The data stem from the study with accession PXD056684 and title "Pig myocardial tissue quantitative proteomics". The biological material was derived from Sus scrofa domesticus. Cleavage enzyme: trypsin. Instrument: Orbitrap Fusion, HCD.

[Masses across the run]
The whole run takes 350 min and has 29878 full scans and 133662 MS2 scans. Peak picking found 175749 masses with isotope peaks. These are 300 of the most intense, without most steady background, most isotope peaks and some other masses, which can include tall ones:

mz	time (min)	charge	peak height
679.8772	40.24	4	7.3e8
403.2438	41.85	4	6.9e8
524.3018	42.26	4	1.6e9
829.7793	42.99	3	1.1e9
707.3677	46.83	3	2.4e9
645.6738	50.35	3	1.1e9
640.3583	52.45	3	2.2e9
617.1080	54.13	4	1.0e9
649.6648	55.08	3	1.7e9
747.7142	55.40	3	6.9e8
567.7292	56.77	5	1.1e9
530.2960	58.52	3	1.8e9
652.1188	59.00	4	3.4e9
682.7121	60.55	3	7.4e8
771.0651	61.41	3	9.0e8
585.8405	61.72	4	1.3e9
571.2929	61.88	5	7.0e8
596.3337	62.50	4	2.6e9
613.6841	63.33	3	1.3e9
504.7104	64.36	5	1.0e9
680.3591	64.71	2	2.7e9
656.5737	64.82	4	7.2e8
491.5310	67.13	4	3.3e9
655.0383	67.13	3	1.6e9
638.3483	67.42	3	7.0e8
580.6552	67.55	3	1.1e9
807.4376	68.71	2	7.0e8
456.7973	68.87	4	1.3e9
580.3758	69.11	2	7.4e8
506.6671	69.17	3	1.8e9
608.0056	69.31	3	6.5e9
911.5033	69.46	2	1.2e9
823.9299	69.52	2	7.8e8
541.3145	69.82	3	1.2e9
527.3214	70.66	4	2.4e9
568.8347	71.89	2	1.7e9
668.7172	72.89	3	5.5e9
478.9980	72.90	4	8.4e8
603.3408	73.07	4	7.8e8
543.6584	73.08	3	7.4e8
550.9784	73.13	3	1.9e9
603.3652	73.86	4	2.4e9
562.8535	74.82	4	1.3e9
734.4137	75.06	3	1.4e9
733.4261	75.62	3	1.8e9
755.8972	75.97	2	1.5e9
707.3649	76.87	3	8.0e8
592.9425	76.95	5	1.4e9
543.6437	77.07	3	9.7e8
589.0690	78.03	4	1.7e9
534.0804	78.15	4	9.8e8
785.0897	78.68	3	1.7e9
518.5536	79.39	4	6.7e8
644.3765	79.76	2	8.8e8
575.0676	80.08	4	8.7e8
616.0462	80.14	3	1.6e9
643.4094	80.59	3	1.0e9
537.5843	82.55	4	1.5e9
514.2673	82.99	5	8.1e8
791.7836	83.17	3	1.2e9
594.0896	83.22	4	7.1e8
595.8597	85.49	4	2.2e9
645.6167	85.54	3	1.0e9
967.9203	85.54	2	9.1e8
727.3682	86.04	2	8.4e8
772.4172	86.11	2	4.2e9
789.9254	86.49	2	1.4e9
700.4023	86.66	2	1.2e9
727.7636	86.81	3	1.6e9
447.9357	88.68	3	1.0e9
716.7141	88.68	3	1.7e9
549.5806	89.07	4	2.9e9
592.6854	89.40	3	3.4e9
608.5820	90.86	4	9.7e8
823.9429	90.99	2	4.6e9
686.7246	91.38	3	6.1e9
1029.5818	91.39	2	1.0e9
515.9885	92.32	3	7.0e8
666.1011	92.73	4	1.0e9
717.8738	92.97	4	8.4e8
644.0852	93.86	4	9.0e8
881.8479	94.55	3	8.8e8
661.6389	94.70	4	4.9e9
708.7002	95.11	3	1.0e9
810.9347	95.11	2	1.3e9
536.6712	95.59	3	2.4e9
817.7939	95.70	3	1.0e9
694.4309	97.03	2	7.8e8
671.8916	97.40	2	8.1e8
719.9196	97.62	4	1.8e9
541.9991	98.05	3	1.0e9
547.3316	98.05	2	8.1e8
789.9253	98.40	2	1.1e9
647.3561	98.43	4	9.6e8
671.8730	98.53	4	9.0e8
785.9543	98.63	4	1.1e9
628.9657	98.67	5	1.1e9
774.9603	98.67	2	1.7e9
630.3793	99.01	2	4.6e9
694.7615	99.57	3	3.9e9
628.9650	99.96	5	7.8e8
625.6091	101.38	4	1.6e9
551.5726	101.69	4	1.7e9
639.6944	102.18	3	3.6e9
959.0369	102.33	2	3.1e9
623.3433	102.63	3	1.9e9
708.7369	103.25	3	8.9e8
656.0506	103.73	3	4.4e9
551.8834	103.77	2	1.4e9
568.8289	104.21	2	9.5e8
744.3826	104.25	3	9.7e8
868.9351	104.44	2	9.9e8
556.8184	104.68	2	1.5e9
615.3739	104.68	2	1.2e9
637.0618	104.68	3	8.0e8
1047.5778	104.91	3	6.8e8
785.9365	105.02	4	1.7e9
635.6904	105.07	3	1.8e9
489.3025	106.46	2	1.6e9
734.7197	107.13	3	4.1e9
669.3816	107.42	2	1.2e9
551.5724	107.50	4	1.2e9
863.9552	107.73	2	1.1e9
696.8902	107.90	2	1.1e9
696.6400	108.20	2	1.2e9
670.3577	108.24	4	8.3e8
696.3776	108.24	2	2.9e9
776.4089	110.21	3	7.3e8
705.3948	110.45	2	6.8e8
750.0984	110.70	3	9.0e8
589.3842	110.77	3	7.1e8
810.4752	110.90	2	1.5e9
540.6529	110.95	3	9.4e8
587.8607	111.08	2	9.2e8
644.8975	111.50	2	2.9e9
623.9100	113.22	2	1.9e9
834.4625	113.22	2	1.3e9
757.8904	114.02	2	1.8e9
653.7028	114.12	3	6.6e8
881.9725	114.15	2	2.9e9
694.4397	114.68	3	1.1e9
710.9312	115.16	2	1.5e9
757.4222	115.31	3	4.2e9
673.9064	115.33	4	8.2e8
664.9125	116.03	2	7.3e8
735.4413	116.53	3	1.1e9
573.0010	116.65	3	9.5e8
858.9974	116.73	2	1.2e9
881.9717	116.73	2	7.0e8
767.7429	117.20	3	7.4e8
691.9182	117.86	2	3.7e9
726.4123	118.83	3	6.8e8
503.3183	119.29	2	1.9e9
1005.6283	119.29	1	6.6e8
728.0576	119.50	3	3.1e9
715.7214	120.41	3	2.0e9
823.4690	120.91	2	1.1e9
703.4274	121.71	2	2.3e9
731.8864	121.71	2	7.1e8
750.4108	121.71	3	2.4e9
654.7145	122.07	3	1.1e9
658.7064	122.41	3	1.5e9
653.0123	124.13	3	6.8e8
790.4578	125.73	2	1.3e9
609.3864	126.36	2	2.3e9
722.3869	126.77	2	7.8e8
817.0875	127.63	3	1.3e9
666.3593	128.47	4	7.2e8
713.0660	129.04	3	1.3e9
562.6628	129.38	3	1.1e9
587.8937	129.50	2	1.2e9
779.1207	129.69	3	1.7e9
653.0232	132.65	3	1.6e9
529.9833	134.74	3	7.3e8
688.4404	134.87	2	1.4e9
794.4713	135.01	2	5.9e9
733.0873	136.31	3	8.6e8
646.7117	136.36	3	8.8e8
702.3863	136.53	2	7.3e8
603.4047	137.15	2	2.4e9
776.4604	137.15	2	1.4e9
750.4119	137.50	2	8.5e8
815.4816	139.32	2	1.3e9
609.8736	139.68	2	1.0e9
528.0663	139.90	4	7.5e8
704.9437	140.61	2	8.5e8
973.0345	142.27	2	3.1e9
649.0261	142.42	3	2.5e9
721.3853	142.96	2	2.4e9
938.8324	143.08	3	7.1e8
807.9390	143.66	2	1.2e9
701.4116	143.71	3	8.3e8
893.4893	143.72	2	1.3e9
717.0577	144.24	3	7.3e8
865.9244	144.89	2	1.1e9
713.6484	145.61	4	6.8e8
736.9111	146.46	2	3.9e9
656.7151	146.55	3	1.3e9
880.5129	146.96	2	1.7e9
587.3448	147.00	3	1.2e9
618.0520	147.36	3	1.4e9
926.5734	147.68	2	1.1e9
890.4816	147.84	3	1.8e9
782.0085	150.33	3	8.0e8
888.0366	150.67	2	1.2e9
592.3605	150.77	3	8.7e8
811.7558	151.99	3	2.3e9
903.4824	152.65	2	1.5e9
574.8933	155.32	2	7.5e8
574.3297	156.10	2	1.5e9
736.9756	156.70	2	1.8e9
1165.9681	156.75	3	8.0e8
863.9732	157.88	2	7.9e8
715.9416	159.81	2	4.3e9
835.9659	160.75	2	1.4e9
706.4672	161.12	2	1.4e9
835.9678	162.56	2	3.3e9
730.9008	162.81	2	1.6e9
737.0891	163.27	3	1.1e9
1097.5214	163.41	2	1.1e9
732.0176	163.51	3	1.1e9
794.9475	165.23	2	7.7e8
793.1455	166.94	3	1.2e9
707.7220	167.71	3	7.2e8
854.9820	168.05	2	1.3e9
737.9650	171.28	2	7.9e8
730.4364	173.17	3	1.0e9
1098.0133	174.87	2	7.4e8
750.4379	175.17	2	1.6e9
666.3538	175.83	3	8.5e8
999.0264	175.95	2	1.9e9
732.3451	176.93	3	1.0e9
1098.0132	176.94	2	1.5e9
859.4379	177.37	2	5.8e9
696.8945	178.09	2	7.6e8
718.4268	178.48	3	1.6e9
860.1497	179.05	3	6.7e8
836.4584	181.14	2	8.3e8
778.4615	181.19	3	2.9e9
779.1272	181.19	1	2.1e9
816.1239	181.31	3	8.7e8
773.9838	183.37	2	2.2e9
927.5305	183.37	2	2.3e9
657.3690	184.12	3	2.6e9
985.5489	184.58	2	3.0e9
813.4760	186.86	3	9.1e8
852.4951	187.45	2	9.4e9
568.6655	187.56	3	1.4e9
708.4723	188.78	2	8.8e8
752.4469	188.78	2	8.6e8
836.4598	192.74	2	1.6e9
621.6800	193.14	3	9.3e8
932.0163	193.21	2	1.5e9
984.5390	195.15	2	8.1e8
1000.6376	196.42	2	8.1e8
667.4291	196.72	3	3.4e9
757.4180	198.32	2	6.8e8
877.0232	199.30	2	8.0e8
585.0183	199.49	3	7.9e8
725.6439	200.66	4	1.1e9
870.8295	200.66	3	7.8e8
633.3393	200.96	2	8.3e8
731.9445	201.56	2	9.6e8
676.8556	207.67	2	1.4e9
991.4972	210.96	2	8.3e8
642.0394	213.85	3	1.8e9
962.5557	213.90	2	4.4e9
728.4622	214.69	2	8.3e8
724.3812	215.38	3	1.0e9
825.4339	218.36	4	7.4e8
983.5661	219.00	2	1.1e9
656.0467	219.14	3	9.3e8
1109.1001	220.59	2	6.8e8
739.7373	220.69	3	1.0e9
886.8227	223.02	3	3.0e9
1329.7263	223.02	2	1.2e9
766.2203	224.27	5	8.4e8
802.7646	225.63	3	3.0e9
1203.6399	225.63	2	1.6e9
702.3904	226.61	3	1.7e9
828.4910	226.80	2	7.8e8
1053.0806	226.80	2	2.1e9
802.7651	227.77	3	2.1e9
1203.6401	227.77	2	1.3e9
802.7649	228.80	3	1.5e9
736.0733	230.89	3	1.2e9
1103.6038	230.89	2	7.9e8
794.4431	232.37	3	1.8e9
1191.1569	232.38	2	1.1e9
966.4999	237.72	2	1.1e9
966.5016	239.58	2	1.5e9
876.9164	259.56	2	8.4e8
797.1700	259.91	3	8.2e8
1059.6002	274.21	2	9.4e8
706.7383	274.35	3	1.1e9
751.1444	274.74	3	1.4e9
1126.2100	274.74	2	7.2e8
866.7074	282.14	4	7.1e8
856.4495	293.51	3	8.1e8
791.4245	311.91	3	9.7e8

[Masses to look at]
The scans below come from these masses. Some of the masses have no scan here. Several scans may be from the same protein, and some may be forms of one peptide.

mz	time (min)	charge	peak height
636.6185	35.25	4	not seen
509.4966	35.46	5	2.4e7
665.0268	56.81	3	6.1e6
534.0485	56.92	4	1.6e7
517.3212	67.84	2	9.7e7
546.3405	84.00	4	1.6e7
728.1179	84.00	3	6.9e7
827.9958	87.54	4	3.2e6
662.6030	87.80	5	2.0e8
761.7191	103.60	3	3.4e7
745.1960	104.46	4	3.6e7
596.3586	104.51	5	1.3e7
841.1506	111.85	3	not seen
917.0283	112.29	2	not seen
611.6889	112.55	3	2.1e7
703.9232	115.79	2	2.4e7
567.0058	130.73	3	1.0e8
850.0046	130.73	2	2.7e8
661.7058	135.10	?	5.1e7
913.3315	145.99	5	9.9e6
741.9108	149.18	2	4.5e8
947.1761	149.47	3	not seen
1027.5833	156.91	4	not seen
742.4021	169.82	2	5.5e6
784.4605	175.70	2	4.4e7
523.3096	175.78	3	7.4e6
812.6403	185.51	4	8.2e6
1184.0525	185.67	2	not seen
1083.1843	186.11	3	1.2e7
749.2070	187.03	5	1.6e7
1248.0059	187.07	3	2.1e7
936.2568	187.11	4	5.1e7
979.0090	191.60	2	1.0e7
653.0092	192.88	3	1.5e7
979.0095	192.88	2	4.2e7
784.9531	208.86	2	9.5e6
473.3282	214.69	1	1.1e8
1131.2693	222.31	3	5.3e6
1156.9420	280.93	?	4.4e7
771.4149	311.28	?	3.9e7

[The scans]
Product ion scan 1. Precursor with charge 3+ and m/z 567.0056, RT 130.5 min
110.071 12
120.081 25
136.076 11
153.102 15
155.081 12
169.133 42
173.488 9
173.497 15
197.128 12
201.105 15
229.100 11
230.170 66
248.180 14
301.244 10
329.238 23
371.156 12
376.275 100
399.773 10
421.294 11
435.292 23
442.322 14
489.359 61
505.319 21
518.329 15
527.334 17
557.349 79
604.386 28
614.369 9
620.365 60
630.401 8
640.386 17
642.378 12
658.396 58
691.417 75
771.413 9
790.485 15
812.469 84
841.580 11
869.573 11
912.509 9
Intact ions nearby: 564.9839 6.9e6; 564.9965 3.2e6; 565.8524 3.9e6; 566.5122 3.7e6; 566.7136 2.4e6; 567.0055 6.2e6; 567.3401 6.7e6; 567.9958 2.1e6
Matched peaks:
ion	m/z
y1	376.275
y2	489.359
y3	604.386
y4	691.417
y5	790.485
b1	329.238
b2	442.322
b3	557.349
b4	658.396
b6	812.469
b4-H2O	640.386
a1	301.244
a4	630.401
int(PG)	155.081
int(PV-CO)	169.133
int(PV)	197.128
int(DTPG)	371.156
intact tag	230.170
Putative IDs:
- [TMT6plex]-VLDTPGPVSDLK[TMT6plex] (99%)

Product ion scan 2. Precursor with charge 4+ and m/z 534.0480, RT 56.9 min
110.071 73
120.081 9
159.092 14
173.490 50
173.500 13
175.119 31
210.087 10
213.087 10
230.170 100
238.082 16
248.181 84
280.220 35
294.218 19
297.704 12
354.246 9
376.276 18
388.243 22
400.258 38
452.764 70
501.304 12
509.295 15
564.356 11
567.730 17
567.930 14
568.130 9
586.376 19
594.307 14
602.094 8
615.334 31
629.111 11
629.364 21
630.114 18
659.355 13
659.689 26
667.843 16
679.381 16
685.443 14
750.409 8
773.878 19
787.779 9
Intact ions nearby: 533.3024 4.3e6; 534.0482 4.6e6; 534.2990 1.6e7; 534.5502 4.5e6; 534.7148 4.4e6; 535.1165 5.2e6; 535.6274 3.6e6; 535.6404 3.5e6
Matched peaks:
ion	m/z
y1	175.119
y4++	388.243
y5++	452.764
y9++	667.843
y11++	773.878
b1++	294.218
b3++	400.258
b5++	509.295
b7++	615.334
immonium W	159.092
intact tag	230.170
Putative IDs:
- [TMT6plex]-K[TMT6plex]PDMSPDEGWK[TMT6plex]R (99%)

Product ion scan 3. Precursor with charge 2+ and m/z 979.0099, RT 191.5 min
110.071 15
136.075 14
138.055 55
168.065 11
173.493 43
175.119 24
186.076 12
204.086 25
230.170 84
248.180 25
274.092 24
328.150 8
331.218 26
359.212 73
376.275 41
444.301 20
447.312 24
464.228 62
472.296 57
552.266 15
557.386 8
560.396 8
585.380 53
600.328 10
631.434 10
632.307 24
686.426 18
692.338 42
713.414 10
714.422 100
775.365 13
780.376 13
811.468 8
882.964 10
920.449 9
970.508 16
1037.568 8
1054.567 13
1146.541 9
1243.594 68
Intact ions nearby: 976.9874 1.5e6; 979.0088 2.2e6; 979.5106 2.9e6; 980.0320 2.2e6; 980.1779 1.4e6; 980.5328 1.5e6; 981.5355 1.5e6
Matched peaks:
ion	m/z
y1	175.119
y4	464.228
y6	692.338
y8	920.449
y10	1146.541
y11	1243.594
b1	359.212
b2	472.296
b3	585.380
b4	714.422
b5	811.468
b7	1037.568
a1	331.218
a2	444.301
a3	557.386
a4	686.426
int(PPEID)	552.266
intact tag	230.170
Putative IDs:
- [TMT6plex]-EILEPPEIDLDASMR (99%)

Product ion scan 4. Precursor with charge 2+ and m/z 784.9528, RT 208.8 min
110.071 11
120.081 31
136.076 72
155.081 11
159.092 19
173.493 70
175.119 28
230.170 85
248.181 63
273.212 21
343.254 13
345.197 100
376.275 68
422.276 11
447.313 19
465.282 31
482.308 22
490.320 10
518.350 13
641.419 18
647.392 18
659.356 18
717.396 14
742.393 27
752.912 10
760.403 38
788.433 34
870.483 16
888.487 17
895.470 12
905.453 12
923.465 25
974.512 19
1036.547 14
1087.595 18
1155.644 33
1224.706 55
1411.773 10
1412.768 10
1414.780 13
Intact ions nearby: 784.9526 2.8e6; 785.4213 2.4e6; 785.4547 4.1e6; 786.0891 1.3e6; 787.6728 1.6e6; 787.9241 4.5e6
Matched peaks:
ion	m/z
y1	175.119
y4	482.308
y11	1224.706
b1	345.197
b5	717.396
b6	788.433
b7	974.512
b8	1087.595
y4-NH3	465.282
immonium W	159.092
intact tag	230.170
Putative IDs:
- [TMT6plex]-N[Deamidated]SATLAWLPPLR (99%)

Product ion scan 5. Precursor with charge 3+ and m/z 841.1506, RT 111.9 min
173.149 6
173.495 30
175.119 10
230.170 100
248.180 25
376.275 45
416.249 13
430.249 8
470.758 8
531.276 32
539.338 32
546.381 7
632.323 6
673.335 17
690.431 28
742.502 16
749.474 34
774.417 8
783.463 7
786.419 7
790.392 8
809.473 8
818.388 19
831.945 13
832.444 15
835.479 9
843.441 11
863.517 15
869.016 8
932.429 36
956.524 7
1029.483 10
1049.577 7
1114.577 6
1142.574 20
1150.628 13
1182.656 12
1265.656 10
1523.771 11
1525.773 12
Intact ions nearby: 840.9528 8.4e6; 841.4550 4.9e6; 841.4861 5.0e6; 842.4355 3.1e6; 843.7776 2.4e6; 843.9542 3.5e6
Matched peaks:
ion	m/z
y1	376.275
y3	546.381
y5	742.502
y11++	690.431
y13++	783.463
b2	430.249
b4	673.335
b5	786.419
b6	843.441
b7	956.524
prec-NH3+++	835.479
intact tag	230.170
Putative IDs:
- [TMT6plex]-AENEIGIGEPSLPSRPVVAK[TMT6plex] (90%)
Likely co-fragmented peptide: [TMT6plex]-WDTGENPIYK[TMT6plex] [z=2] - b2 531.276, y2 539.338, b3 632.323, y4 749.474, b5 818.388, y5 863.517, b6 932.429, b7 1029.483, y7 1049.577, b8 1142.574, y8 1150.628, y9 1265.656

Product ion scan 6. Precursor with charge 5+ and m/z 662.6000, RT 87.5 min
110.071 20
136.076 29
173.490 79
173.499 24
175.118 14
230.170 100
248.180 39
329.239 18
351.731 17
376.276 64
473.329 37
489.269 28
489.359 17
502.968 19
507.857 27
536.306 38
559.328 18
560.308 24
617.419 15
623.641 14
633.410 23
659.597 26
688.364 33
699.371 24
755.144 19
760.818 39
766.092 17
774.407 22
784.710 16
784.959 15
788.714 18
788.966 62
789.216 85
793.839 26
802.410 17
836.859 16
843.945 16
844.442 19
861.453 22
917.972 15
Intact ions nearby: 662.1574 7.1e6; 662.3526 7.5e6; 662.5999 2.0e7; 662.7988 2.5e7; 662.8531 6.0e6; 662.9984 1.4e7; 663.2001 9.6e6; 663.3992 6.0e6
Matched peaks:
ion	m/z
y1	376.276
y2	473.329
y5++	507.857
y15+++	760.818
y16+++	793.839
b1	329.239
b2	489.269
b3	560.308
b4	688.364
b5	802.410
intact tag	230.170
Putative IDs:
- [TMT6plex]-VC[Carbamidomethyl]AQNQVGIGRPAELK[TMT6plex]DAIK[TMT6plex]PK[TMT6plex] (90%)

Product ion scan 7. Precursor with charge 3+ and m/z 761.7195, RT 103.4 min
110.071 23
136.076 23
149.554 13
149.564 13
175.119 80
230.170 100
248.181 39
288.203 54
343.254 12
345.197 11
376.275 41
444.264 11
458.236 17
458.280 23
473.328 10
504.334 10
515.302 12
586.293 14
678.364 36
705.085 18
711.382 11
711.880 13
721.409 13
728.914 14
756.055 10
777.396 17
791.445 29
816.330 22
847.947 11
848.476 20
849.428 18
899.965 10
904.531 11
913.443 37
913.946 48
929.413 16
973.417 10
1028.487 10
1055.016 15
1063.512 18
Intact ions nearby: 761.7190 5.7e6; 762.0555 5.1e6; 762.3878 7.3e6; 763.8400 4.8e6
Matched peaks:
ion	m/z
y1	175.119
y4	458.236
y5	586.293
y8	973.417
y15++	913.443
b1	343.254
b2	458.280
b3	515.302
b4	678.364
b5	791.445
b6	904.531
b12++	849.428
b16++	1055.016
b10-H2O++	711.382
b10-NH3++	711.880
immonium Y	136.076
intact tag	230.170
y15++ isotope	913.946
Putative IDs:
- [TMT6plex]-IDGYIISYREEEQPADR (99%)

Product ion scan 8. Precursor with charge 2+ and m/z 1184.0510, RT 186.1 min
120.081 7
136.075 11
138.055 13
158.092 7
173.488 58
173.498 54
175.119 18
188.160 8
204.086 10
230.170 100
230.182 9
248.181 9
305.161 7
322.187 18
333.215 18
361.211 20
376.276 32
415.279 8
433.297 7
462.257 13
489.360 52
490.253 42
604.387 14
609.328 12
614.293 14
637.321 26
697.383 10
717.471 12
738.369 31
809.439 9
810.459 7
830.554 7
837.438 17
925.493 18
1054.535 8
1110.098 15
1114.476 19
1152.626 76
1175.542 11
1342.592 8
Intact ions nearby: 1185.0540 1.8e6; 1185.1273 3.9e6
Matched peaks:
ion	m/z
y1	175.119
y2	322.187
y4	614.293
y8	1114.476
y10	1342.592
b1	361.211
b2	490.253
b3	637.321
b4	738.369
b5	837.438
y1-NH3	158.092
y2-NH3	305.161
a1	333.215
a2	462.257
a3	609.328
a5	809.439
prec-NH3++	1175.542
immonium F	120.081
immonium Y	136.075
intact tag	230.170
Putative IDs:
- [TMT6plex]-MEFTVTSLDENQEYEFR (99%)

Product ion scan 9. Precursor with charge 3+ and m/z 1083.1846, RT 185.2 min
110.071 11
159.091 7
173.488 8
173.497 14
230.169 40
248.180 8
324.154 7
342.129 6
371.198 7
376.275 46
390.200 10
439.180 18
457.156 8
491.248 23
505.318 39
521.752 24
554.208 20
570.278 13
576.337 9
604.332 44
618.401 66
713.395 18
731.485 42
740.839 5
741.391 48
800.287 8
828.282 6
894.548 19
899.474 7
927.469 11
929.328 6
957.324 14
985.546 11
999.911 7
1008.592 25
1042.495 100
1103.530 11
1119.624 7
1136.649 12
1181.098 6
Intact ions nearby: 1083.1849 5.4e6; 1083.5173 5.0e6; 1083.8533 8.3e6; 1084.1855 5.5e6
Matched peaks:
ion	m/z
y1	376.275
y2	505.318
y3	618.401
y4	731.485
y5	894.548
y6	1008.592
y7	1136.649
y17++	1103.530
b1	390.200
b2	491.248
b3	604.332
b4	741.391
b4++	371.198
b5	927.469
b6	1042.495
b6++	521.752
b7++	570.278
b10++	740.839
b15++	999.911
y7-NH3	1119.624
a3	576.337
a4	713.395
a5	899.474
int(PPE)	324.154
int(PED)	342.129
int(DPPE)	439.180
int(PEDD)	457.156
int(PPEDD)	554.208
immonium H	110.071
immonium W	159.091
intact tag	230.169
Putative IDs:
- [TMT6plex]-C[Carbamidomethyl]TLHWDPPEDDGGC[Carbamidomethyl]EIQNYILEK[TMT6plex] (99%)

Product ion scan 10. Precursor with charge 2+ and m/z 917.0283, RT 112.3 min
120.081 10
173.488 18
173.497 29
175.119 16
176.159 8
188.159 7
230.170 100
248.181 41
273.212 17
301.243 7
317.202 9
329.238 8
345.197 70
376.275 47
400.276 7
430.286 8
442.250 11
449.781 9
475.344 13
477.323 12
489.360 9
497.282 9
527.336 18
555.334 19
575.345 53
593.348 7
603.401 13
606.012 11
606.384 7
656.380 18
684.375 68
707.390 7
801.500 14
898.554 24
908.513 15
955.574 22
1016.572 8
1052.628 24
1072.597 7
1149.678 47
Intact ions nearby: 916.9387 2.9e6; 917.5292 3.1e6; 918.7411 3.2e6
Matched peaks:
ion	m/z
y1	376.275
y2	489.360
y3	603.401
y5	801.500
y6	898.554
y6++	449.781
y7	955.574
y8	1052.628
y9	1149.678
y9++	575.345
b1	345.197
b2	442.250
b3	555.334
b4	684.375
a1	317.202
a3	527.336
a4	656.380
prec-NH3++	908.513
intact tag	230.170
Putative IDs:
- [TMT6plex]-DPIEPPGPPTNLK[TMT6plex] (99%)

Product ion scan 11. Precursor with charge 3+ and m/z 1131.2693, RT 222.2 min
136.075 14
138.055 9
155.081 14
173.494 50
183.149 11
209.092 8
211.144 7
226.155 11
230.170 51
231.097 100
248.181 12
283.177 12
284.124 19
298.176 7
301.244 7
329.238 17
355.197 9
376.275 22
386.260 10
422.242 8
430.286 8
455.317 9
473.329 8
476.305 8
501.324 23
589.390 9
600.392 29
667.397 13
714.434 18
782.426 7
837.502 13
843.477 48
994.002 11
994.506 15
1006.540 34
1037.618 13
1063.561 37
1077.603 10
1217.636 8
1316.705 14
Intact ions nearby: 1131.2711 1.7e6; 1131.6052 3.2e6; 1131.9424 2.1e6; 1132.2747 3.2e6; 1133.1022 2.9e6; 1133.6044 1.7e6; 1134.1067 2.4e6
Matched peaks:
ion	m/z
y2	231.097
b1	329.238
b2	430.286
b3	501.324
b4	600.392
b5	714.434
b6	843.477
b7	1006.540
b8	1063.561
b10	1217.636
b11	1316.705
a1	301.244
a3	473.329
int(GP)	155.081
int(PL-CO)	183.149
int(PL)	211.144
int(PAD)	284.124
int(PLS)	298.176
int(PGVPA)	422.242
int(PK[TMT6plex])	455.317
int(PADVPK[TMT6plex])	837.502
immonium Y	136.075
intact tag	230.170
Putative IDs:
- [TMT6plex]-VTAVNEYGPGVPADVPK[TMT6plex]PVLASDPLSEPD (90%)

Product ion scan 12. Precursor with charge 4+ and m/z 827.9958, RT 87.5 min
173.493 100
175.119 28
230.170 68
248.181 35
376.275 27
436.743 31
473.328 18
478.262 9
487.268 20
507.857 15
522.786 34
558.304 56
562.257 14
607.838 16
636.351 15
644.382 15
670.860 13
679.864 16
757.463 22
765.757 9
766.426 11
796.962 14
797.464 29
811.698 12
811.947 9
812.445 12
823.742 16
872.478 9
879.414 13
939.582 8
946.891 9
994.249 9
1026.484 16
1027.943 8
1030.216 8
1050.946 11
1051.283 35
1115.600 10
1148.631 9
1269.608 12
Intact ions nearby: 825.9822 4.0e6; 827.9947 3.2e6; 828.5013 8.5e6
The same neutral mass as scan 6, at another charge and at about the same time. The peaks in common include scan 6's y1, y2 and y5++.
Matched peaks:
ion	m/z
y1	376.275
y2	473.328
y5++	507.857
y21+++	994.249
b17+++	765.757
prec-NH3++++	823.742
intact tag	230.170
Putative IDs:
- [TMT6plex]-VC[Carbamidomethyl]AQNQVGIGRPAELK[TMT6plex]DAIK[TMT6plex]PK[TMT6plex] (60%)

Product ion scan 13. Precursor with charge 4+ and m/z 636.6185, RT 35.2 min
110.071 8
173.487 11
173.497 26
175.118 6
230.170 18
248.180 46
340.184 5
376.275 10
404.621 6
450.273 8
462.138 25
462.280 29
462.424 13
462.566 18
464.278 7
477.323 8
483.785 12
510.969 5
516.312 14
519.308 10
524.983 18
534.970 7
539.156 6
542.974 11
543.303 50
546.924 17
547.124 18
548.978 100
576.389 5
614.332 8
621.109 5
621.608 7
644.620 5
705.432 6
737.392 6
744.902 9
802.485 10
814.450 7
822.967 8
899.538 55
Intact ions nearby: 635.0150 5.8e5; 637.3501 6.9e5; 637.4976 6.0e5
Matched peaks:
ion	m/z
y1	376.275
y2	477.323
y3	576.389
y4	705.432
y5	802.485
y6	899.538
y6++	450.273
b4++	483.785
b10++	822.967
b10+++	548.978
b10-NH3++	814.450
intact tag	230.170
Putative IDs:
- [TMT6plex]-TK[TMT6plex]YDRPGRPDPPEVTK[TMT6plex] (90%)

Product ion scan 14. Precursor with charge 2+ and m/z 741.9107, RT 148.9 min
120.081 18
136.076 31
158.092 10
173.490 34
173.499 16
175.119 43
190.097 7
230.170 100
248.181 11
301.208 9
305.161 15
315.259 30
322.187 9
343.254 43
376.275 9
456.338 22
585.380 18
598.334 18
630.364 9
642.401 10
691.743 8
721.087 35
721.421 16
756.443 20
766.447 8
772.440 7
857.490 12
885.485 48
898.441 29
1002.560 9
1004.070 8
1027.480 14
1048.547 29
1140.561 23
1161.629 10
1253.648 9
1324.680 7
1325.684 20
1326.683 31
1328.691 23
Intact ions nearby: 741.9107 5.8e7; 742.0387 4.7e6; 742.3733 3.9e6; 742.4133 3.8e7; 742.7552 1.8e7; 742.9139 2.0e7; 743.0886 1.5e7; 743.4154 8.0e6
Matched peaks:
ion	m/z
y1	175.119
y2	322.187
y4	598.334
y7	898.441
y8	1027.480
y9	1140.561
b1	343.254
b2	456.338
b3	585.380
b4	642.401
b5	756.443
b6	885.485
b7	1048.547
b8	1161.629
y1-NH3	158.092
y2-NH3	305.161
a1	315.259
a6	857.490
immonium F	120.081
immonium Y	136.076
intact tag	230.170
Putative IDs:
- [TMT6plex]-LIEGNEYIFR (50%)
- [TMT6plex]-LLEGNEYIFR (50%)

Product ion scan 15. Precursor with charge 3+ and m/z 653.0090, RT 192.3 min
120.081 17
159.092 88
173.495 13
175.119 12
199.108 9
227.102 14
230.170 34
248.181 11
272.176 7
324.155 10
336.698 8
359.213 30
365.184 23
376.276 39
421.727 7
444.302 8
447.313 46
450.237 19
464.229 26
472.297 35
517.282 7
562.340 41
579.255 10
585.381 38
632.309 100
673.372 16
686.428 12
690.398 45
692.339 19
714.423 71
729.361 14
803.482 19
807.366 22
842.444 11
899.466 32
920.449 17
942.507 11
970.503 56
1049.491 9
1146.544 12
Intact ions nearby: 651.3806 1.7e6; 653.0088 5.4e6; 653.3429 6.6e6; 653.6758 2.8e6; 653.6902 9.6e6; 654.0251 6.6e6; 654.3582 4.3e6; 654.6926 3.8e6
The same neutral mass as scan 3, at another charge. Shared peaks include scan 3's b2, b3, b4, y1, y4, y6, y8 and y10.
Matched peaks:
ion	m/z
y1	175.119
y4	464.229
y5	579.255
y6	692.339
y7	807.366
y8	920.449
y9	1049.491
y10	1146.544
b1	359.213
b2	472.297
b3	585.381
b4	714.423
a2	444.302
a4	686.428
int(EPP)	324.155
intact tag	230.170
Putative IDs:
- [TMT6plex]-EILEPPEIDLDASMR (99%)
Likely co-fragmented peptide: [TMT6plex]-ESADPLGAWLQDAK[TMT6plex] [z=3] - y1 376.276, y2 447.313, b3 517.282, y3 562.340, b4 632.309, y4 690.398, b5 729.361, y5 803.482, b6 842.444, b7 899.466, b8 970.503

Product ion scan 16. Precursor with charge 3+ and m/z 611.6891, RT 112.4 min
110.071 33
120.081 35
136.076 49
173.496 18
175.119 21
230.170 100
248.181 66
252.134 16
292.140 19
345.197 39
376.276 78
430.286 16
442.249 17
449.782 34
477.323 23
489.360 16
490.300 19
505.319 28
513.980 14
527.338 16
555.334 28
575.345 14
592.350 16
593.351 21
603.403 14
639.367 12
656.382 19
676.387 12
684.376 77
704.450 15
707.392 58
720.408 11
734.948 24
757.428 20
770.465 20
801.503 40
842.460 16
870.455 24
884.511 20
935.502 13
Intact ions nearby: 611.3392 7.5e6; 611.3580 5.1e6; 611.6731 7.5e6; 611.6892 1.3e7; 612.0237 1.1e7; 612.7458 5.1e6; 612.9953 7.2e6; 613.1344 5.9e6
Same neutral mass as scan 10, at another charge and at about the same time. Shared peaks include scan 10's b3, b4, y1, y2, y3, y5, y6++ and y9++.
Matched peaks:
ion	m/z
y1	376.276
y2	489.360
y3	603.403
y4	704.450
y5	801.503
y6++	449.782
y9++	575.345
b1	345.197
b2	442.249
b3	555.334
b4	684.376
b7	935.502
a3	527.338
a4	656.382
int(PPG)	252.134
intact tag	230.170
Putative IDs:
- [TMT6plex]-DPIEPPGPPTNLK[TMT6plex] (99%)
Likely co-fragmented peptide: [TMT6plex]-SLYNYIQQDTK[TMT6plex] [z=3] - b2 430.286, y2 477.323, y3 592.350, b3 593.351, b4 707.392, y4 720.408, b5 870.455

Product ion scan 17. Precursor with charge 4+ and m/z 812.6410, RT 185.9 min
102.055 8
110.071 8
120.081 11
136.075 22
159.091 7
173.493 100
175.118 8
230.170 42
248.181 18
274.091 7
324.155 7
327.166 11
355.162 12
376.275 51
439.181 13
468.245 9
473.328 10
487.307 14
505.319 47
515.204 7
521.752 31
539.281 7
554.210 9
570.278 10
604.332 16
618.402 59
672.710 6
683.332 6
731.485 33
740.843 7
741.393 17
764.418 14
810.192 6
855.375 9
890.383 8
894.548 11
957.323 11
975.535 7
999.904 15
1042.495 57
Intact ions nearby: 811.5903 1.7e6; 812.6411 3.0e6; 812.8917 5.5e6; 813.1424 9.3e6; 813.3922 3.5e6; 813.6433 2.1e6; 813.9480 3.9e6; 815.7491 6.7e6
Same neutral mass as scan 9, at another charge. The peaks in common include that scan's b7++, b10++, b15++, y1, y2, y3, y4 and y5.
Matched peaks:
ion	m/z
y1	376.275
y2	505.319
y3	618.402
y4	731.485
y5	894.548
b3	604.332
b4	741.393
b6	1042.495
b6++	521.752
b7++	570.278
b9++	683.332
b10++	740.843
b13++	855.375
b15++	999.904
y2-H2O	487.307
int(PPE)	324.155
int(DPPE)	439.181
int(PPEDD)	554.210
immonium E	102.055
immonium H	110.071
immonium Y	136.075
immonium W	159.091
intact tag	230.170
Putative IDs:
- [TMT6plex]-C[Carbamidomethyl]TLHWDPPEDDGGC[Carbamidomethyl]EIQNYILEK[TMT6plex] (99%)

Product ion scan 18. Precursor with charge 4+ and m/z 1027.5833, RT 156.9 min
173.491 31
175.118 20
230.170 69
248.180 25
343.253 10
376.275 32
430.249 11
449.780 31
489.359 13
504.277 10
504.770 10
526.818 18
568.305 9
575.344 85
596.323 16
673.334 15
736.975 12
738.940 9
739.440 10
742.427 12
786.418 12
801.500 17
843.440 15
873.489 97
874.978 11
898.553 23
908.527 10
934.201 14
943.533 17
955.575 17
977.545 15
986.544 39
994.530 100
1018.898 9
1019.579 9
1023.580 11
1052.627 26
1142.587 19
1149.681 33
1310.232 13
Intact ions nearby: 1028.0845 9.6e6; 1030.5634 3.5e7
Matched peaks:
ion	m/z
y1	376.275
y2	489.359
y5	801.500
y6	898.553
y6++	449.780
y7	955.575
y8	1052.627
y8++	526.818
y9	1149.681
y9++	575.344
b2	430.249
b4	673.334
b5	786.418
b6	843.440
b9	1142.587
b21+++	873.489
b23+++	943.533
b24+++	986.544
b25+++	1018.898
intact tag	230.170
Putative IDs:
- [TMT6plex]-AENEIGIGEPSLPSRPVVAK[TMT6plex]DPIEPPGPPTNLK[TMT6plex] selected as M+1 (90%)

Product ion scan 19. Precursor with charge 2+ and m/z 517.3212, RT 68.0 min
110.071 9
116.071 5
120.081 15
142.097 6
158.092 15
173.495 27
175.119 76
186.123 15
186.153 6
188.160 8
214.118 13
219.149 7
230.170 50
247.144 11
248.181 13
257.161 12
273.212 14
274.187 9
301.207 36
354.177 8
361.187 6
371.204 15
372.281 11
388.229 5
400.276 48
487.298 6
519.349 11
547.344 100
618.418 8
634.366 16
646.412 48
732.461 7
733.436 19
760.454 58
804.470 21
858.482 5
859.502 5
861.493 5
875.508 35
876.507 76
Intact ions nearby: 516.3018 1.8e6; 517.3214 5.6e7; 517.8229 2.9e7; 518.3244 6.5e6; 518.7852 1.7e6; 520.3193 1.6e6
Matched peaks:
ion	m/z
y1	175.119
y2	274.187
y3	388.229
y4	487.298
y5	634.366
y6	733.436
b1	301.207
b2	400.276
b3	547.344
b4	646.412
b5	760.454
y1-NH3	158.092
y2-NH3	257.161
y3-NH3	371.204
a1	273.212
a2	372.281
a3	519.349
a4	618.418
a5	732.461
int(VN-CO)	186.123
int(VN)	214.118
int(VF-CO)	219.149
int(VF)	247.144
int(FVN)	361.187
immonium F	120.081
intact tag	230.170
Putative IDs:
- [TMT6plex]-AVFVNVR (99%)

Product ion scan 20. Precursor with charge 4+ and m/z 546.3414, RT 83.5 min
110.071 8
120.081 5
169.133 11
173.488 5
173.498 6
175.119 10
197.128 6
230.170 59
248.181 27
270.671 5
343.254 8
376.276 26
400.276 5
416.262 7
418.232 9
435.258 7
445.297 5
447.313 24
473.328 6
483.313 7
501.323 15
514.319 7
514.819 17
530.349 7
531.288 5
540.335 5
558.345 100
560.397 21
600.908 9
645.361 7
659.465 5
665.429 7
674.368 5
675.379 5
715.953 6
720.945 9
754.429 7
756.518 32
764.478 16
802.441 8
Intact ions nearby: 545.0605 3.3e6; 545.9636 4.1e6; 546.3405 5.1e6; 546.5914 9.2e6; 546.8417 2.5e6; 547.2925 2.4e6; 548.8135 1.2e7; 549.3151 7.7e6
Matched peaks:
ion	m/z
y1	376.276
y2	447.313
y3	560.397
y4	659.465
y5	756.518
y7++	600.908
y8++	665.429
y9++	715.953
y10++	764.478
b1	343.254
b2	400.276
b3	501.323
b4	558.345
b3-H2O	483.313
b4-H2O	540.335
a3	473.328
a4	530.349
int(PV-CO)	169.133
int(PV)	197.128
int(SK[TMT6plex])	445.297
intact tag	230.170
Putative IDs:
- [TMT6plex]-IGTGPPTESK[TMT6plex]PVIAK[TMT6plex] (99%)
Likely co-fragmented peptide: [TMT6plex]-GMQVSTGTLDIQR [z=3] - y1 175.119, y3 416.262, b2 418.232, y4 531.288, b4 645.361, y7 802.441

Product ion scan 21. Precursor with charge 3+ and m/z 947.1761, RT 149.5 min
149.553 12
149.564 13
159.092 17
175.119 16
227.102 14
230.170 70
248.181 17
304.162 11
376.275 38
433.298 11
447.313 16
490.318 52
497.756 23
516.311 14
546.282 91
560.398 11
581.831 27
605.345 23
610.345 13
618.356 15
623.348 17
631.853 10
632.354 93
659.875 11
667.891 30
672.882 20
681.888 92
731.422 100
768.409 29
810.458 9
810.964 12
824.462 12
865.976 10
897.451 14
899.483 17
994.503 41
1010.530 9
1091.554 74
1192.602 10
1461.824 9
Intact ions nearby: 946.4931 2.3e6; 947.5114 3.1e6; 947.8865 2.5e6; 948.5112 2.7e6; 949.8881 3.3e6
Matched peaks:
ion	m/z
y1	376.275
y2	433.298
y3	490.318
y4	605.345
y5	768.409
y6	897.451
y7	994.503
y7++	497.756
y8	1091.554
y8++	546.282
y9	1192.602
b5++	516.311
b6++	581.831
b7++	632.354
b8++	681.888
b9++	731.422
b10++	824.462
b7-H2O++	623.348
b8-H2O++	672.882
b11-H2O++	865.976
int(PE)	227.102
immonium W	159.092
intact tag	230.170
Putative IDs:
- [TMT6plex]-VSK[TMT6plex]EEMTVVWTPPEYDGGK[TMT6plex] (99%)

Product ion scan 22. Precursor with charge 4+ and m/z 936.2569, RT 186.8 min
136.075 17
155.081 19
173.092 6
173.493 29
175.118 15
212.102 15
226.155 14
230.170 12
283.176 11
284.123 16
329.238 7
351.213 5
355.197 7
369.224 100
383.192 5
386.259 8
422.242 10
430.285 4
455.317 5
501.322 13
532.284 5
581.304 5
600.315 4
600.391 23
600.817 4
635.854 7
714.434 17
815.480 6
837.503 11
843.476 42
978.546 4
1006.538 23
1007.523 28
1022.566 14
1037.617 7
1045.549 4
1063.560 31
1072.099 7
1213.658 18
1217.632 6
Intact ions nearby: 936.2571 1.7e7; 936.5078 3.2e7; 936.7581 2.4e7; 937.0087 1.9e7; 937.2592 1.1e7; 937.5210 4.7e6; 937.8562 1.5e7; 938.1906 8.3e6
Relative to scan 11, this peptide measures about 350.21 Da heavier. Recurring here: that scan's b2, b3, b4, b5, b6, b7, b8 and b10. Moved by the same mass: scan 11's y2 to 581.304 (y5 here).
Matched peaks:
ion	m/z
y1	175.118
y3	369.224
y5	581.304
y9	1007.523
y17++	1022.566
y18++	1072.099
y21++	1213.658
b1	329.238
b2	430.285
b3	501.322
b4	600.391
b5	714.434
b6	843.476
b7	1006.538
b8	1063.560
b10	1217.632
y3-H2O	351.213
b8-H2O	1045.549
a6	815.480
a7	978.546
int(GP)	155.081
int(TA)	173.092
int(GPG)	212.102
int(PAD)	284.123
int(VPAD)	383.192
int(PGVPA)	422.242
int(PK[TMT6plex])	455.317
int(PADVPK[TMT6plex])	837.503
immonium Y	136.075
intact tag	230.170
Putative IDs:
- [TMT6plex]-VTAVNEYGPGVPADVPK[TMT6plex]PVLASDPLSEPDPPR (99%)

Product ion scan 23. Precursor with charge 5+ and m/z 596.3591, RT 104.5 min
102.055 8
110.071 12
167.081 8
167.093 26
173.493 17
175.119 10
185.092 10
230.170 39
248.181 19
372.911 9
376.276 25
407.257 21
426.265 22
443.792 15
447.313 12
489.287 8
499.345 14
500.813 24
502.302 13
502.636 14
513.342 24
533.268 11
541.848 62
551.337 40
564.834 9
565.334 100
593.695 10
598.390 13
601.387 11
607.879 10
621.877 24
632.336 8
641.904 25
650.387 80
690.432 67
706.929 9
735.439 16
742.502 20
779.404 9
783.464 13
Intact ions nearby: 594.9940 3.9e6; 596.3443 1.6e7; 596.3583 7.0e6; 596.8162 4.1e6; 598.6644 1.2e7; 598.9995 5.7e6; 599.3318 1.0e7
Compared with scan 5, the neutral mass is about 456.33 Da heavier. Recurring here: scan 5's y1, y5, y11++ and y13++.
Matched peaks:
ion	m/z
y1	376.276
y2	447.313
y5	742.502
y8++	541.848
y9++	598.390
y10++	641.904
y11++	690.432
y13++	783.464
b4++	443.792
b5++	500.813
b6++	565.334
b7++	621.877
b8++	650.387
b9++	706.929
b10++	735.439
int(PS-H2O)	167.081
int(PS)	185.092
immonium E	102.055
intact tag	230.170
Putative IDs:
- [TMT6plex]-VK[TMT6plex]AENEIGIGEPSLPSRPVVAK[TMT6plex] (99%)

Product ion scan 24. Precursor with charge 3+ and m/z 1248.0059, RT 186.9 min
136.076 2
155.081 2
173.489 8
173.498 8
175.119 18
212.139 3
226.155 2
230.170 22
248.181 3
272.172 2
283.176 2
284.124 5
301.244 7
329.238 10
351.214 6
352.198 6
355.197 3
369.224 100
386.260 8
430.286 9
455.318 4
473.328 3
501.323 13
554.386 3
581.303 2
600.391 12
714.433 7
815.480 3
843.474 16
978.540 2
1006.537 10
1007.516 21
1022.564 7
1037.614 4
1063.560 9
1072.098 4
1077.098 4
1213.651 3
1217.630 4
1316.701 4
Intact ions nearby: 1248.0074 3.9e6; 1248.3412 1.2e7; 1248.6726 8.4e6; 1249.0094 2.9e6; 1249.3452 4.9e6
Same neutral mass as scan 22, in a different charge state and at about the same time. Shared peaks include that scan's b10, y1, y3, y5, y9, y17++, y18++ and y21++.
Matched peaks:
ion	m/z
y1	175.119
y2	272.172
y3	369.224
y5	581.303
y9	1007.516
y17++	1022.564
y18++	1072.098
y21++	1213.651
b1	329.238
b2	430.286
b3	501.323
b4	600.391
b5	714.433
b6	843.474
b7	1006.537
b8	1063.560
b10	1217.630
b11	1316.701
b17++	1077.098
y3-H2O	351.214
y3-NH3	352.198
a1	301.244
a3	473.328
a6	815.480
a7	978.540
int(GP)	155.081
int(PAD)	284.124
int(PK[TMT6plex])	455.318
int(VPK[TMT6plex])	554.386
immonium Y	136.076
intact tag	230.170
Putative IDs:
- [TMT6plex]-VTAVNEYGPGVPADVPK[TMT6plex]PVLASDPLSEPDPPR (99%)

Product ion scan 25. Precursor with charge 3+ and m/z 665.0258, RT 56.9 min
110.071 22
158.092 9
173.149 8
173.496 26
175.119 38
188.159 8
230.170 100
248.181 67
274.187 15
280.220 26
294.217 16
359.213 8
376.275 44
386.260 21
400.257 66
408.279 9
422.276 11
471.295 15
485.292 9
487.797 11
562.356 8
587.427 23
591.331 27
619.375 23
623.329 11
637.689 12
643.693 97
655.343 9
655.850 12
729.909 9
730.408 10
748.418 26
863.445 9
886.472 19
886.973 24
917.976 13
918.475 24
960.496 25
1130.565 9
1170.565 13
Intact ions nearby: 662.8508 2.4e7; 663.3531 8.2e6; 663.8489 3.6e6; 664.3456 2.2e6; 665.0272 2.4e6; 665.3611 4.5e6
Matched peaks:
ion	m/z
y1	376.275
y2	562.356
y3	619.375
y4	748.418
y5	863.445
y6	960.496
b1	587.427
b1++	294.217
b3++	400.257
b7++	623.329
y4-H2O	730.408
y8-CH4SO	1130.565
prec-CH4SO+++	643.693
intact tag	230.170
Putative IDs:
- [TMT6plex]-K[TMT6plex]PDM[Oxidation]SPDEGWK[TMT6plex] (99%)

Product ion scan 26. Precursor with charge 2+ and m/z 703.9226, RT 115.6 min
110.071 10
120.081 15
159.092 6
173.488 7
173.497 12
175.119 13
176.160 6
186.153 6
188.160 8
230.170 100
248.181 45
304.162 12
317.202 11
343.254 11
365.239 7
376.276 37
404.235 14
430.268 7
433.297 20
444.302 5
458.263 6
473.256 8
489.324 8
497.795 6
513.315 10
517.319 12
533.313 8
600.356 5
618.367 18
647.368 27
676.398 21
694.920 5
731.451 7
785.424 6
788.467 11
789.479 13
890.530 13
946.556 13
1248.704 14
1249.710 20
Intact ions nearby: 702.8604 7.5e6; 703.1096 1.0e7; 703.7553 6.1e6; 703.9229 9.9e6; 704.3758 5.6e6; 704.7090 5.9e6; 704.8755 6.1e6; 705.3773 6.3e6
Matched peaks:
ion	m/z
y1	376.276
y2	433.297
y4	676.398
y5	789.479
y6	890.530
b1	317.202
b2	404.235
b3	517.319
b4	618.367
b5	731.451
b6	788.467
b4-H2O	600.356
a3	489.324
prec-H2O++	694.920
immonium W	159.092
intact tag	230.170
Putative IDs:
- [TMT6plex]-SSITLGWGK[TMT6plex] (99%)

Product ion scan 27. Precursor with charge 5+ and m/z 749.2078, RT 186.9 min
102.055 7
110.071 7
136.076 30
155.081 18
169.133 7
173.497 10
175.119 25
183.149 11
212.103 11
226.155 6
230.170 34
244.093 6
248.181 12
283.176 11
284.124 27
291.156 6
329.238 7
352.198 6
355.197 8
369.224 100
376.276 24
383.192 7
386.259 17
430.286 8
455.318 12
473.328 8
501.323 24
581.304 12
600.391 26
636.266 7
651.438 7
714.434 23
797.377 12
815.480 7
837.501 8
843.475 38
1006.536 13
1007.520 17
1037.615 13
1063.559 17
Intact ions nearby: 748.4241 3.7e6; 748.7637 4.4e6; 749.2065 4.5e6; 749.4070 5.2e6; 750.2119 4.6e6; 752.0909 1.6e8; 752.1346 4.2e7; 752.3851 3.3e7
The same neutral mass as scan 22, in a different charge state and at about the same time. The peaks in common include that scan's b5, b6, b7, b8, y1, y3, y5 and y9.
Matched peaks:
ion	m/z
y1	175.119
y3	369.224
y5	581.304
y5++	291.156
y7	797.377
y9	1007.520
b1	329.238
b2	430.286
b3	501.323
b4	600.391
b5	714.434
b6	843.475
b7	1006.536
b8	1063.559
y3-NH3	352.198
a3	473.328
a6	815.480
int(GP)	155.081
int(GPG)	212.103
int(NE)	244.093
int(PAD)	284.124
int(VPAD)	383.192
int(PK[TMT6plex])	455.318
int(VPK[TMT6plex]P)	651.438
int(PADVPK[TMT6plex])	837.501
immonium E	102.055
immonium Y	136.076
intact tag	230.170
Putative IDs:
- [TMT6plex]-VTAVNEYGPGVPADVPK[TMT6plex]PVLASDPLSEPDPPR (90%)

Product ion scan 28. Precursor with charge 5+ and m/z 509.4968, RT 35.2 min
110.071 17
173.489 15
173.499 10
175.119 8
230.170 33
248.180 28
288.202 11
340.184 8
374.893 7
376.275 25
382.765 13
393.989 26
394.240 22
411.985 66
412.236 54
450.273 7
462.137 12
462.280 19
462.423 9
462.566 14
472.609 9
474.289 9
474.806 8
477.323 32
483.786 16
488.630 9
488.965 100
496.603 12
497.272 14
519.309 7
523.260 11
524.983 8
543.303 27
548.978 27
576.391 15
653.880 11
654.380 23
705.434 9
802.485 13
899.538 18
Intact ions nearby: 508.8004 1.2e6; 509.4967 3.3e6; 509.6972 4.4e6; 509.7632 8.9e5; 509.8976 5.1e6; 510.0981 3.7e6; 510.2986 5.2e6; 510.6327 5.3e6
The same neutral mass as scan 13, at another charge and at about the same time. Shared peaks include that scan's b10+++, y1, y2, y3, y4, y5, y6 and y6++.
Matched peaks:
ion	m/z
y1	376.275
y2	477.323
y3	576.391
y4	705.434
y5	802.485
y6	899.538
y6++	450.273
b4++	483.786
b5+++	374.893
b10+++	548.978
int(PGRPD)	523.260
intact tag	230.170
Putative IDs:
- [TMT6plex]-TK[TMT6plex]YDRPGRPDPPEVTK[TMT6plex] (99%)

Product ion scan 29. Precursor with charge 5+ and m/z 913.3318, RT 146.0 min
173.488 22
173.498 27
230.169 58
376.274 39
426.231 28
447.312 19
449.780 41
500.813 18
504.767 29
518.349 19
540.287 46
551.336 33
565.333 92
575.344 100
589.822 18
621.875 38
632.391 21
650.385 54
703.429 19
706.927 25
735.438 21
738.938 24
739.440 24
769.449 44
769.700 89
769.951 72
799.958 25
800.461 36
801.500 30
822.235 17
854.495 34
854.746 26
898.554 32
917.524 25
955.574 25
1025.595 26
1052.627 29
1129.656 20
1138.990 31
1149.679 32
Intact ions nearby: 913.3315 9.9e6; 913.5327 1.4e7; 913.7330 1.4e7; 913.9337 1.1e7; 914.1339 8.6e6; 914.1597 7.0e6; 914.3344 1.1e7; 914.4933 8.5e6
Compared with scan 23, the neutral mass is about 1584.86 Da heavier. Recurring here: scan 23's b5++, b6++, b7++, b8++, b9++, b10++ and y1.
Matched peaks:
ion	m/z
y1	376.274
y5	801.500
y6	898.554
y6++	449.780
y7	955.574
y8	1052.627
y9	1149.679
y9++	575.344
b5++	500.813
b6	1129.656
b6++	565.333
b7++	621.875
b8++	650.385
b9++	706.927
b10++	735.438
b11++	799.958
b23+++	1025.595
int(PTNL)	426.231
intact tag	230.169
b11++ isotope	800.461
Putative IDs:
- [TMT6plex]-VK[TMT6plex]AENEIGIGEPSLPSRPVVAK[TMT6plex]DPIEPPGPPTNLK[TMT6plex] (90%)

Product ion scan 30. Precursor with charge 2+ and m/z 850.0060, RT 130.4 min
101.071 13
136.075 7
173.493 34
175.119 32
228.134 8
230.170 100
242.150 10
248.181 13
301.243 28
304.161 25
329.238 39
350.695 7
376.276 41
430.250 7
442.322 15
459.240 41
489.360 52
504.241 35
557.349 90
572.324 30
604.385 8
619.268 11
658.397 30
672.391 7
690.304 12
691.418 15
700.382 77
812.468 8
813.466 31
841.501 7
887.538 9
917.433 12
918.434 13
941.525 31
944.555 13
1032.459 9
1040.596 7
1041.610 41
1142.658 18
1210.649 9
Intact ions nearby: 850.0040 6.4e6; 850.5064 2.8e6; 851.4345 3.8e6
Same neutral mass as scan 1, at another charge and at about the same time. The peaks in common include scan 1's b2, b3, b4, b6, y1, y2, y3 and y4.
Matched peaks:
ion	m/z
y1	376.276
y2	489.360
y3	604.385
y4	691.418
y6	887.538
y7	944.555
y8	1041.610
y9	1142.658
b1	329.238
b2	442.322
b3	557.349
b4	658.397
b6	812.468
b10	1210.649
a1	301.243
intact tag	230.170
Putative IDs:
- [TMT6plex]-VLDTPGPVSDLK[TMT6plex] (99%)

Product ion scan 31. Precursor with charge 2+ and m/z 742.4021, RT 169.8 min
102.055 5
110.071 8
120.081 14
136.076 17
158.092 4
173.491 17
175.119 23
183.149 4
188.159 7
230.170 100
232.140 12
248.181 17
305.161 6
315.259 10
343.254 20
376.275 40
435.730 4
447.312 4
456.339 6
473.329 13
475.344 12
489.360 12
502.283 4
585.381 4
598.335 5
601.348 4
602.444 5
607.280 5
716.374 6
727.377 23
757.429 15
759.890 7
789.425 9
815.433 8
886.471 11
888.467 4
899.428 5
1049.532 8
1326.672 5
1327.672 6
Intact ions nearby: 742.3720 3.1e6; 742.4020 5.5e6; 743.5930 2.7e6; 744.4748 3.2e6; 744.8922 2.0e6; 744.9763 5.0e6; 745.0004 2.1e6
Matched peaks:
ion	m/z
y1	175.119
y4	598.335
y5	727.377
y7	899.428
b1	343.254
b2	456.339
b3	585.381
b5	757.429
b6	886.471
b7	1049.532
y1-NH3	158.092
y2-NH3	305.161
a1	315.259
immonium E	102.055
immonium F	120.081
immonium Y	136.076
intact tag	230.170
Putative IDs:
- [TMT6plex]-LIEGN[Deamidated]EYIFR (50%)
- [TMT6plex]-LLEGN[Deamidated]EYIFR (50%)

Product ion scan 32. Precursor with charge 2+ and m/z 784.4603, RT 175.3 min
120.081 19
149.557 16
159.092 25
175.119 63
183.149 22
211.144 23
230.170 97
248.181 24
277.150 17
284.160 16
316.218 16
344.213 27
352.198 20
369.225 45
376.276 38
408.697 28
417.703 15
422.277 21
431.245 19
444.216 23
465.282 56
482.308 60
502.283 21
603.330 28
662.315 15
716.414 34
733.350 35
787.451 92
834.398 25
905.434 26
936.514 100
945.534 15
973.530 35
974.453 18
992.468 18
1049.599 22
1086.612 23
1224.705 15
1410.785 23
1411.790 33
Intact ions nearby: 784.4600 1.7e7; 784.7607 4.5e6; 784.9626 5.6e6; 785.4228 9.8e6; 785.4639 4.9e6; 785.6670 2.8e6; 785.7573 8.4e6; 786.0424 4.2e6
Relative to scan 4, the neutral mass is about 0.99 Da lighter. Shared peaks include that scan's y1, y4 and y11. Moved by the same mass: that scan's b1 to 344.213, b5 to 716.414, b6 to 787.451, b7 to 973.530, b8 to 1086.612.
Matched peaks:
ion	m/z
y1	175.119
y4	482.308
y11	1224.705
b1	344.213
b2	431.245
b3	502.283
b4	603.330
b5	716.414
b6	787.451
b7	973.530
b8	1086.612
y4-NH3	465.282
a1	316.218
a7	945.534
int(LP-CO)	183.149
int(LP)	211.144
immonium W	159.092
intact tag	230.170
Putative IDs:
- [TMT6plex]-NSATLAWLPPLR (99%)

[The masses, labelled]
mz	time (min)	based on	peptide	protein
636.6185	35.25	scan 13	[TMT6plex]-TK[TMT6plex]YDRPGRPDPPEVTK[TMT6plex]	Titin (A0A8D1CN76)
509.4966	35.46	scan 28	[TMT6plex]-TK[TMT6plex]YDRPGRPDPPEVTK[TMT6plex]	Titin (A0A8D1CN76)
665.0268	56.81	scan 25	[TMT6plex]-K[TMT6plex]PDM[Oxidation]SPDEGWK[TMT6plex]	Titin (A0A8D1CN76)
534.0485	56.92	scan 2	[TMT6plex]-K[TMT6plex]PDMSPDEGWK[TMT6plex]R	Titin (A0A8D1CN76)
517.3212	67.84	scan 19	[TMT6plex]-AVFVNVR	Titin (A0A8D1CN76)
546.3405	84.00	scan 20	[TMT6plex]-IGTGPPTESK[TMT6plex]PVIAK[TMT6plex]	Titin (A0A8D1CN76)
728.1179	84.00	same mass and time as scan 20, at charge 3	[TMT6plex]-IGTGPPTESK[TMT6plex]PVIAK[TMT6plex]	Titin (A0A8D1CN76)
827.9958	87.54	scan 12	[TMT6plex]-VC[Carbamidomethyl]AQNQVGIGRPAELK[TMT6plex]DAIK[TMT6plex]PK[TMT6plex] (uncertain)	Titin (A0A8D1CN76), if the peptide is right
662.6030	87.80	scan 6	[TMT6plex]-VC[Carbamidomethyl]AQNQVGIGRPAELK[TMT6plex]DAIK[TMT6plex]PK[TMT6plex]	Titin (A0A8D1CN76)
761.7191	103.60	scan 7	[TMT6plex]-IDGYIISYREEEQPADR	Titin (A0A8D1CN76)
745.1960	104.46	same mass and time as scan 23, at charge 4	[TMT6plex]-VK[TMT6plex]AENEIGIGEPSLPSRPVVAK[TMT6plex]	Titin (A0A8D1CN76)
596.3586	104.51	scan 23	[TMT6plex]-VK[TMT6plex]AENEIGIGEPSLPSRPVVAK[TMT6plex]	Titin (A0A8D1CN76)
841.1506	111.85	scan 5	[TMT6plex]-AENEIGIGEPSLPSRPVVAK[TMT6plex]	Titin (A0A8D1CN76)
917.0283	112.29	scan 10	[TMT6plex]-DPIEPPGPPTNLK[TMT6plex]	Titin (A0A8D1CN76)
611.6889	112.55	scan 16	[TMT6plex]-DPIEPPGPPTNLK[TMT6plex]	Titin (A0A8D1CN76)
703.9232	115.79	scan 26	[TMT6plex]-SSITLGWGK[TMT6plex]	Titin (A0A8D1CN76)
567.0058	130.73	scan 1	[TMT6plex]-VLDTPGPVSDLK[TMT6plex]	Titin (A0A8D1CN76)
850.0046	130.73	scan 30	[TMT6plex]-VLDTPGPVSDLK[TMT6plex]	Titin (A0A8D1CN76)
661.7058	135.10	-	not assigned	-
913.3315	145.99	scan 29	[TMT6plex]-VK[TMT6plex]AENEIGIGEPSLPSRPVVAK[TMT6plex]DPIEPPGPPTNLK[TMT6plex]	Titin (A0A8D1CN76)
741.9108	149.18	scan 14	[TMT6plex]-LIEGNEYIFR (I or L uncertain)	Titin (A0A8D1CN76)
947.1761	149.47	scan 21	[TMT6plex]-VSK[TMT6plex]EEMTVVWTPPEYDGGK[TMT6plex]	Titin (A0A8D1CN76)
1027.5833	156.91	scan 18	[TMT6plex]-AENEIGIGEPSLPSRPVVAK[TMT6plex]DPIEPPGPPTNLK[TMT6plex] selected as M+1	Titin (A0A8D1CN76)
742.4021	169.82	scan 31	[TMT6plex]-LIEGN[Deamidated]EYIFR (I or L uncertain)	Titin (A0A8D1CN76)
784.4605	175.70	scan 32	[TMT6plex]-NSATLAWLPPLR	Titin (A0A8D1CN76)
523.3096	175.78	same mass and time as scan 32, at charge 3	[TMT6plex]-NSATLAWLPPLR	Titin (A0A8D1CN76)
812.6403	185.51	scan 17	[TMT6plex]-C[Carbamidomethyl]TLHWDPPEDDGGC[Carbamidomethyl]EIQNYILEK[TMT6plex]	Titin (A0A8D1CN76)
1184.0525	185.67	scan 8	[TMT6plex]-MEFTVTSLDENQEYEFR	Titin (A0A8D1CN76)
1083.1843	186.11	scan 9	[TMT6plex]-C[Carbamidomethyl]TLHWDPPEDDGGC[Carbamidomethyl]EIQNYILEK[TMT6plex]	Titin (A0A8D1CN76)
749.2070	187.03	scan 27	[TMT6plex]-VTAVNEYGPGVPADVPK[TMT6plex]PVLASDPLSEPDPPR	Titin (A0A8D1CN76)
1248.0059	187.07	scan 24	[TMT6plex]-VTAVNEYGPGVPADVPK[TMT6plex]PVLASDPLSEPDPPR	Titin (A0A8D1CN76)
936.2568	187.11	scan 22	[TMT6plex]-VTAVNEYGPGVPADVPK[TMT6plex]PVLASDPLSEPDPPR	Titin (A0A8D1CN76)
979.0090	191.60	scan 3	[TMT6plex]-EILEPPEIDLDASMR	Titin (A0A8D1CN76)
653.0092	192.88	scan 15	[TMT6plex]-EILEPPEIDLDASMR	Titin (A0A8D1CN76)
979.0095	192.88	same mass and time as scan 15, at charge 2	[TMT6plex]-EILEPPEIDLDASMR	Titin (A0A8D1CN76)
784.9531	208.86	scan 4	[TMT6plex]-N[Deamidated]SATLAWLPPLR	Titin (A0A8D1CN76)
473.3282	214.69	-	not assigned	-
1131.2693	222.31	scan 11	[TMT6plex]-VTAVNEYGPGVPADVPK[TMT6plex]PVLASDPLSEPD	Titin (A0A8D1CN76)
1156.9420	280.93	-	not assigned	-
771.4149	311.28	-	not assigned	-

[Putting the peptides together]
- Scans 1, 2, 3, 4, 5, 6, 7, 8, 9, 10, 11, 13, 14, 15, 16, 17, 18, 19, 20, 21, 22, 23, 24, 25, 26, 27, 28, 29, 30, 31 and 32: 22 peptides of Titin (A0A8D1CN76). These scans cover residues 11910-11932, 11957-11966, 11973-12022, 12067-12101, 12108-12116, 12136-12147, 12157-12210, 12285-12303, 12369-12400, 12410-12421 and 12427-12443 of its 27023 residues. Scan 12 may belong here too.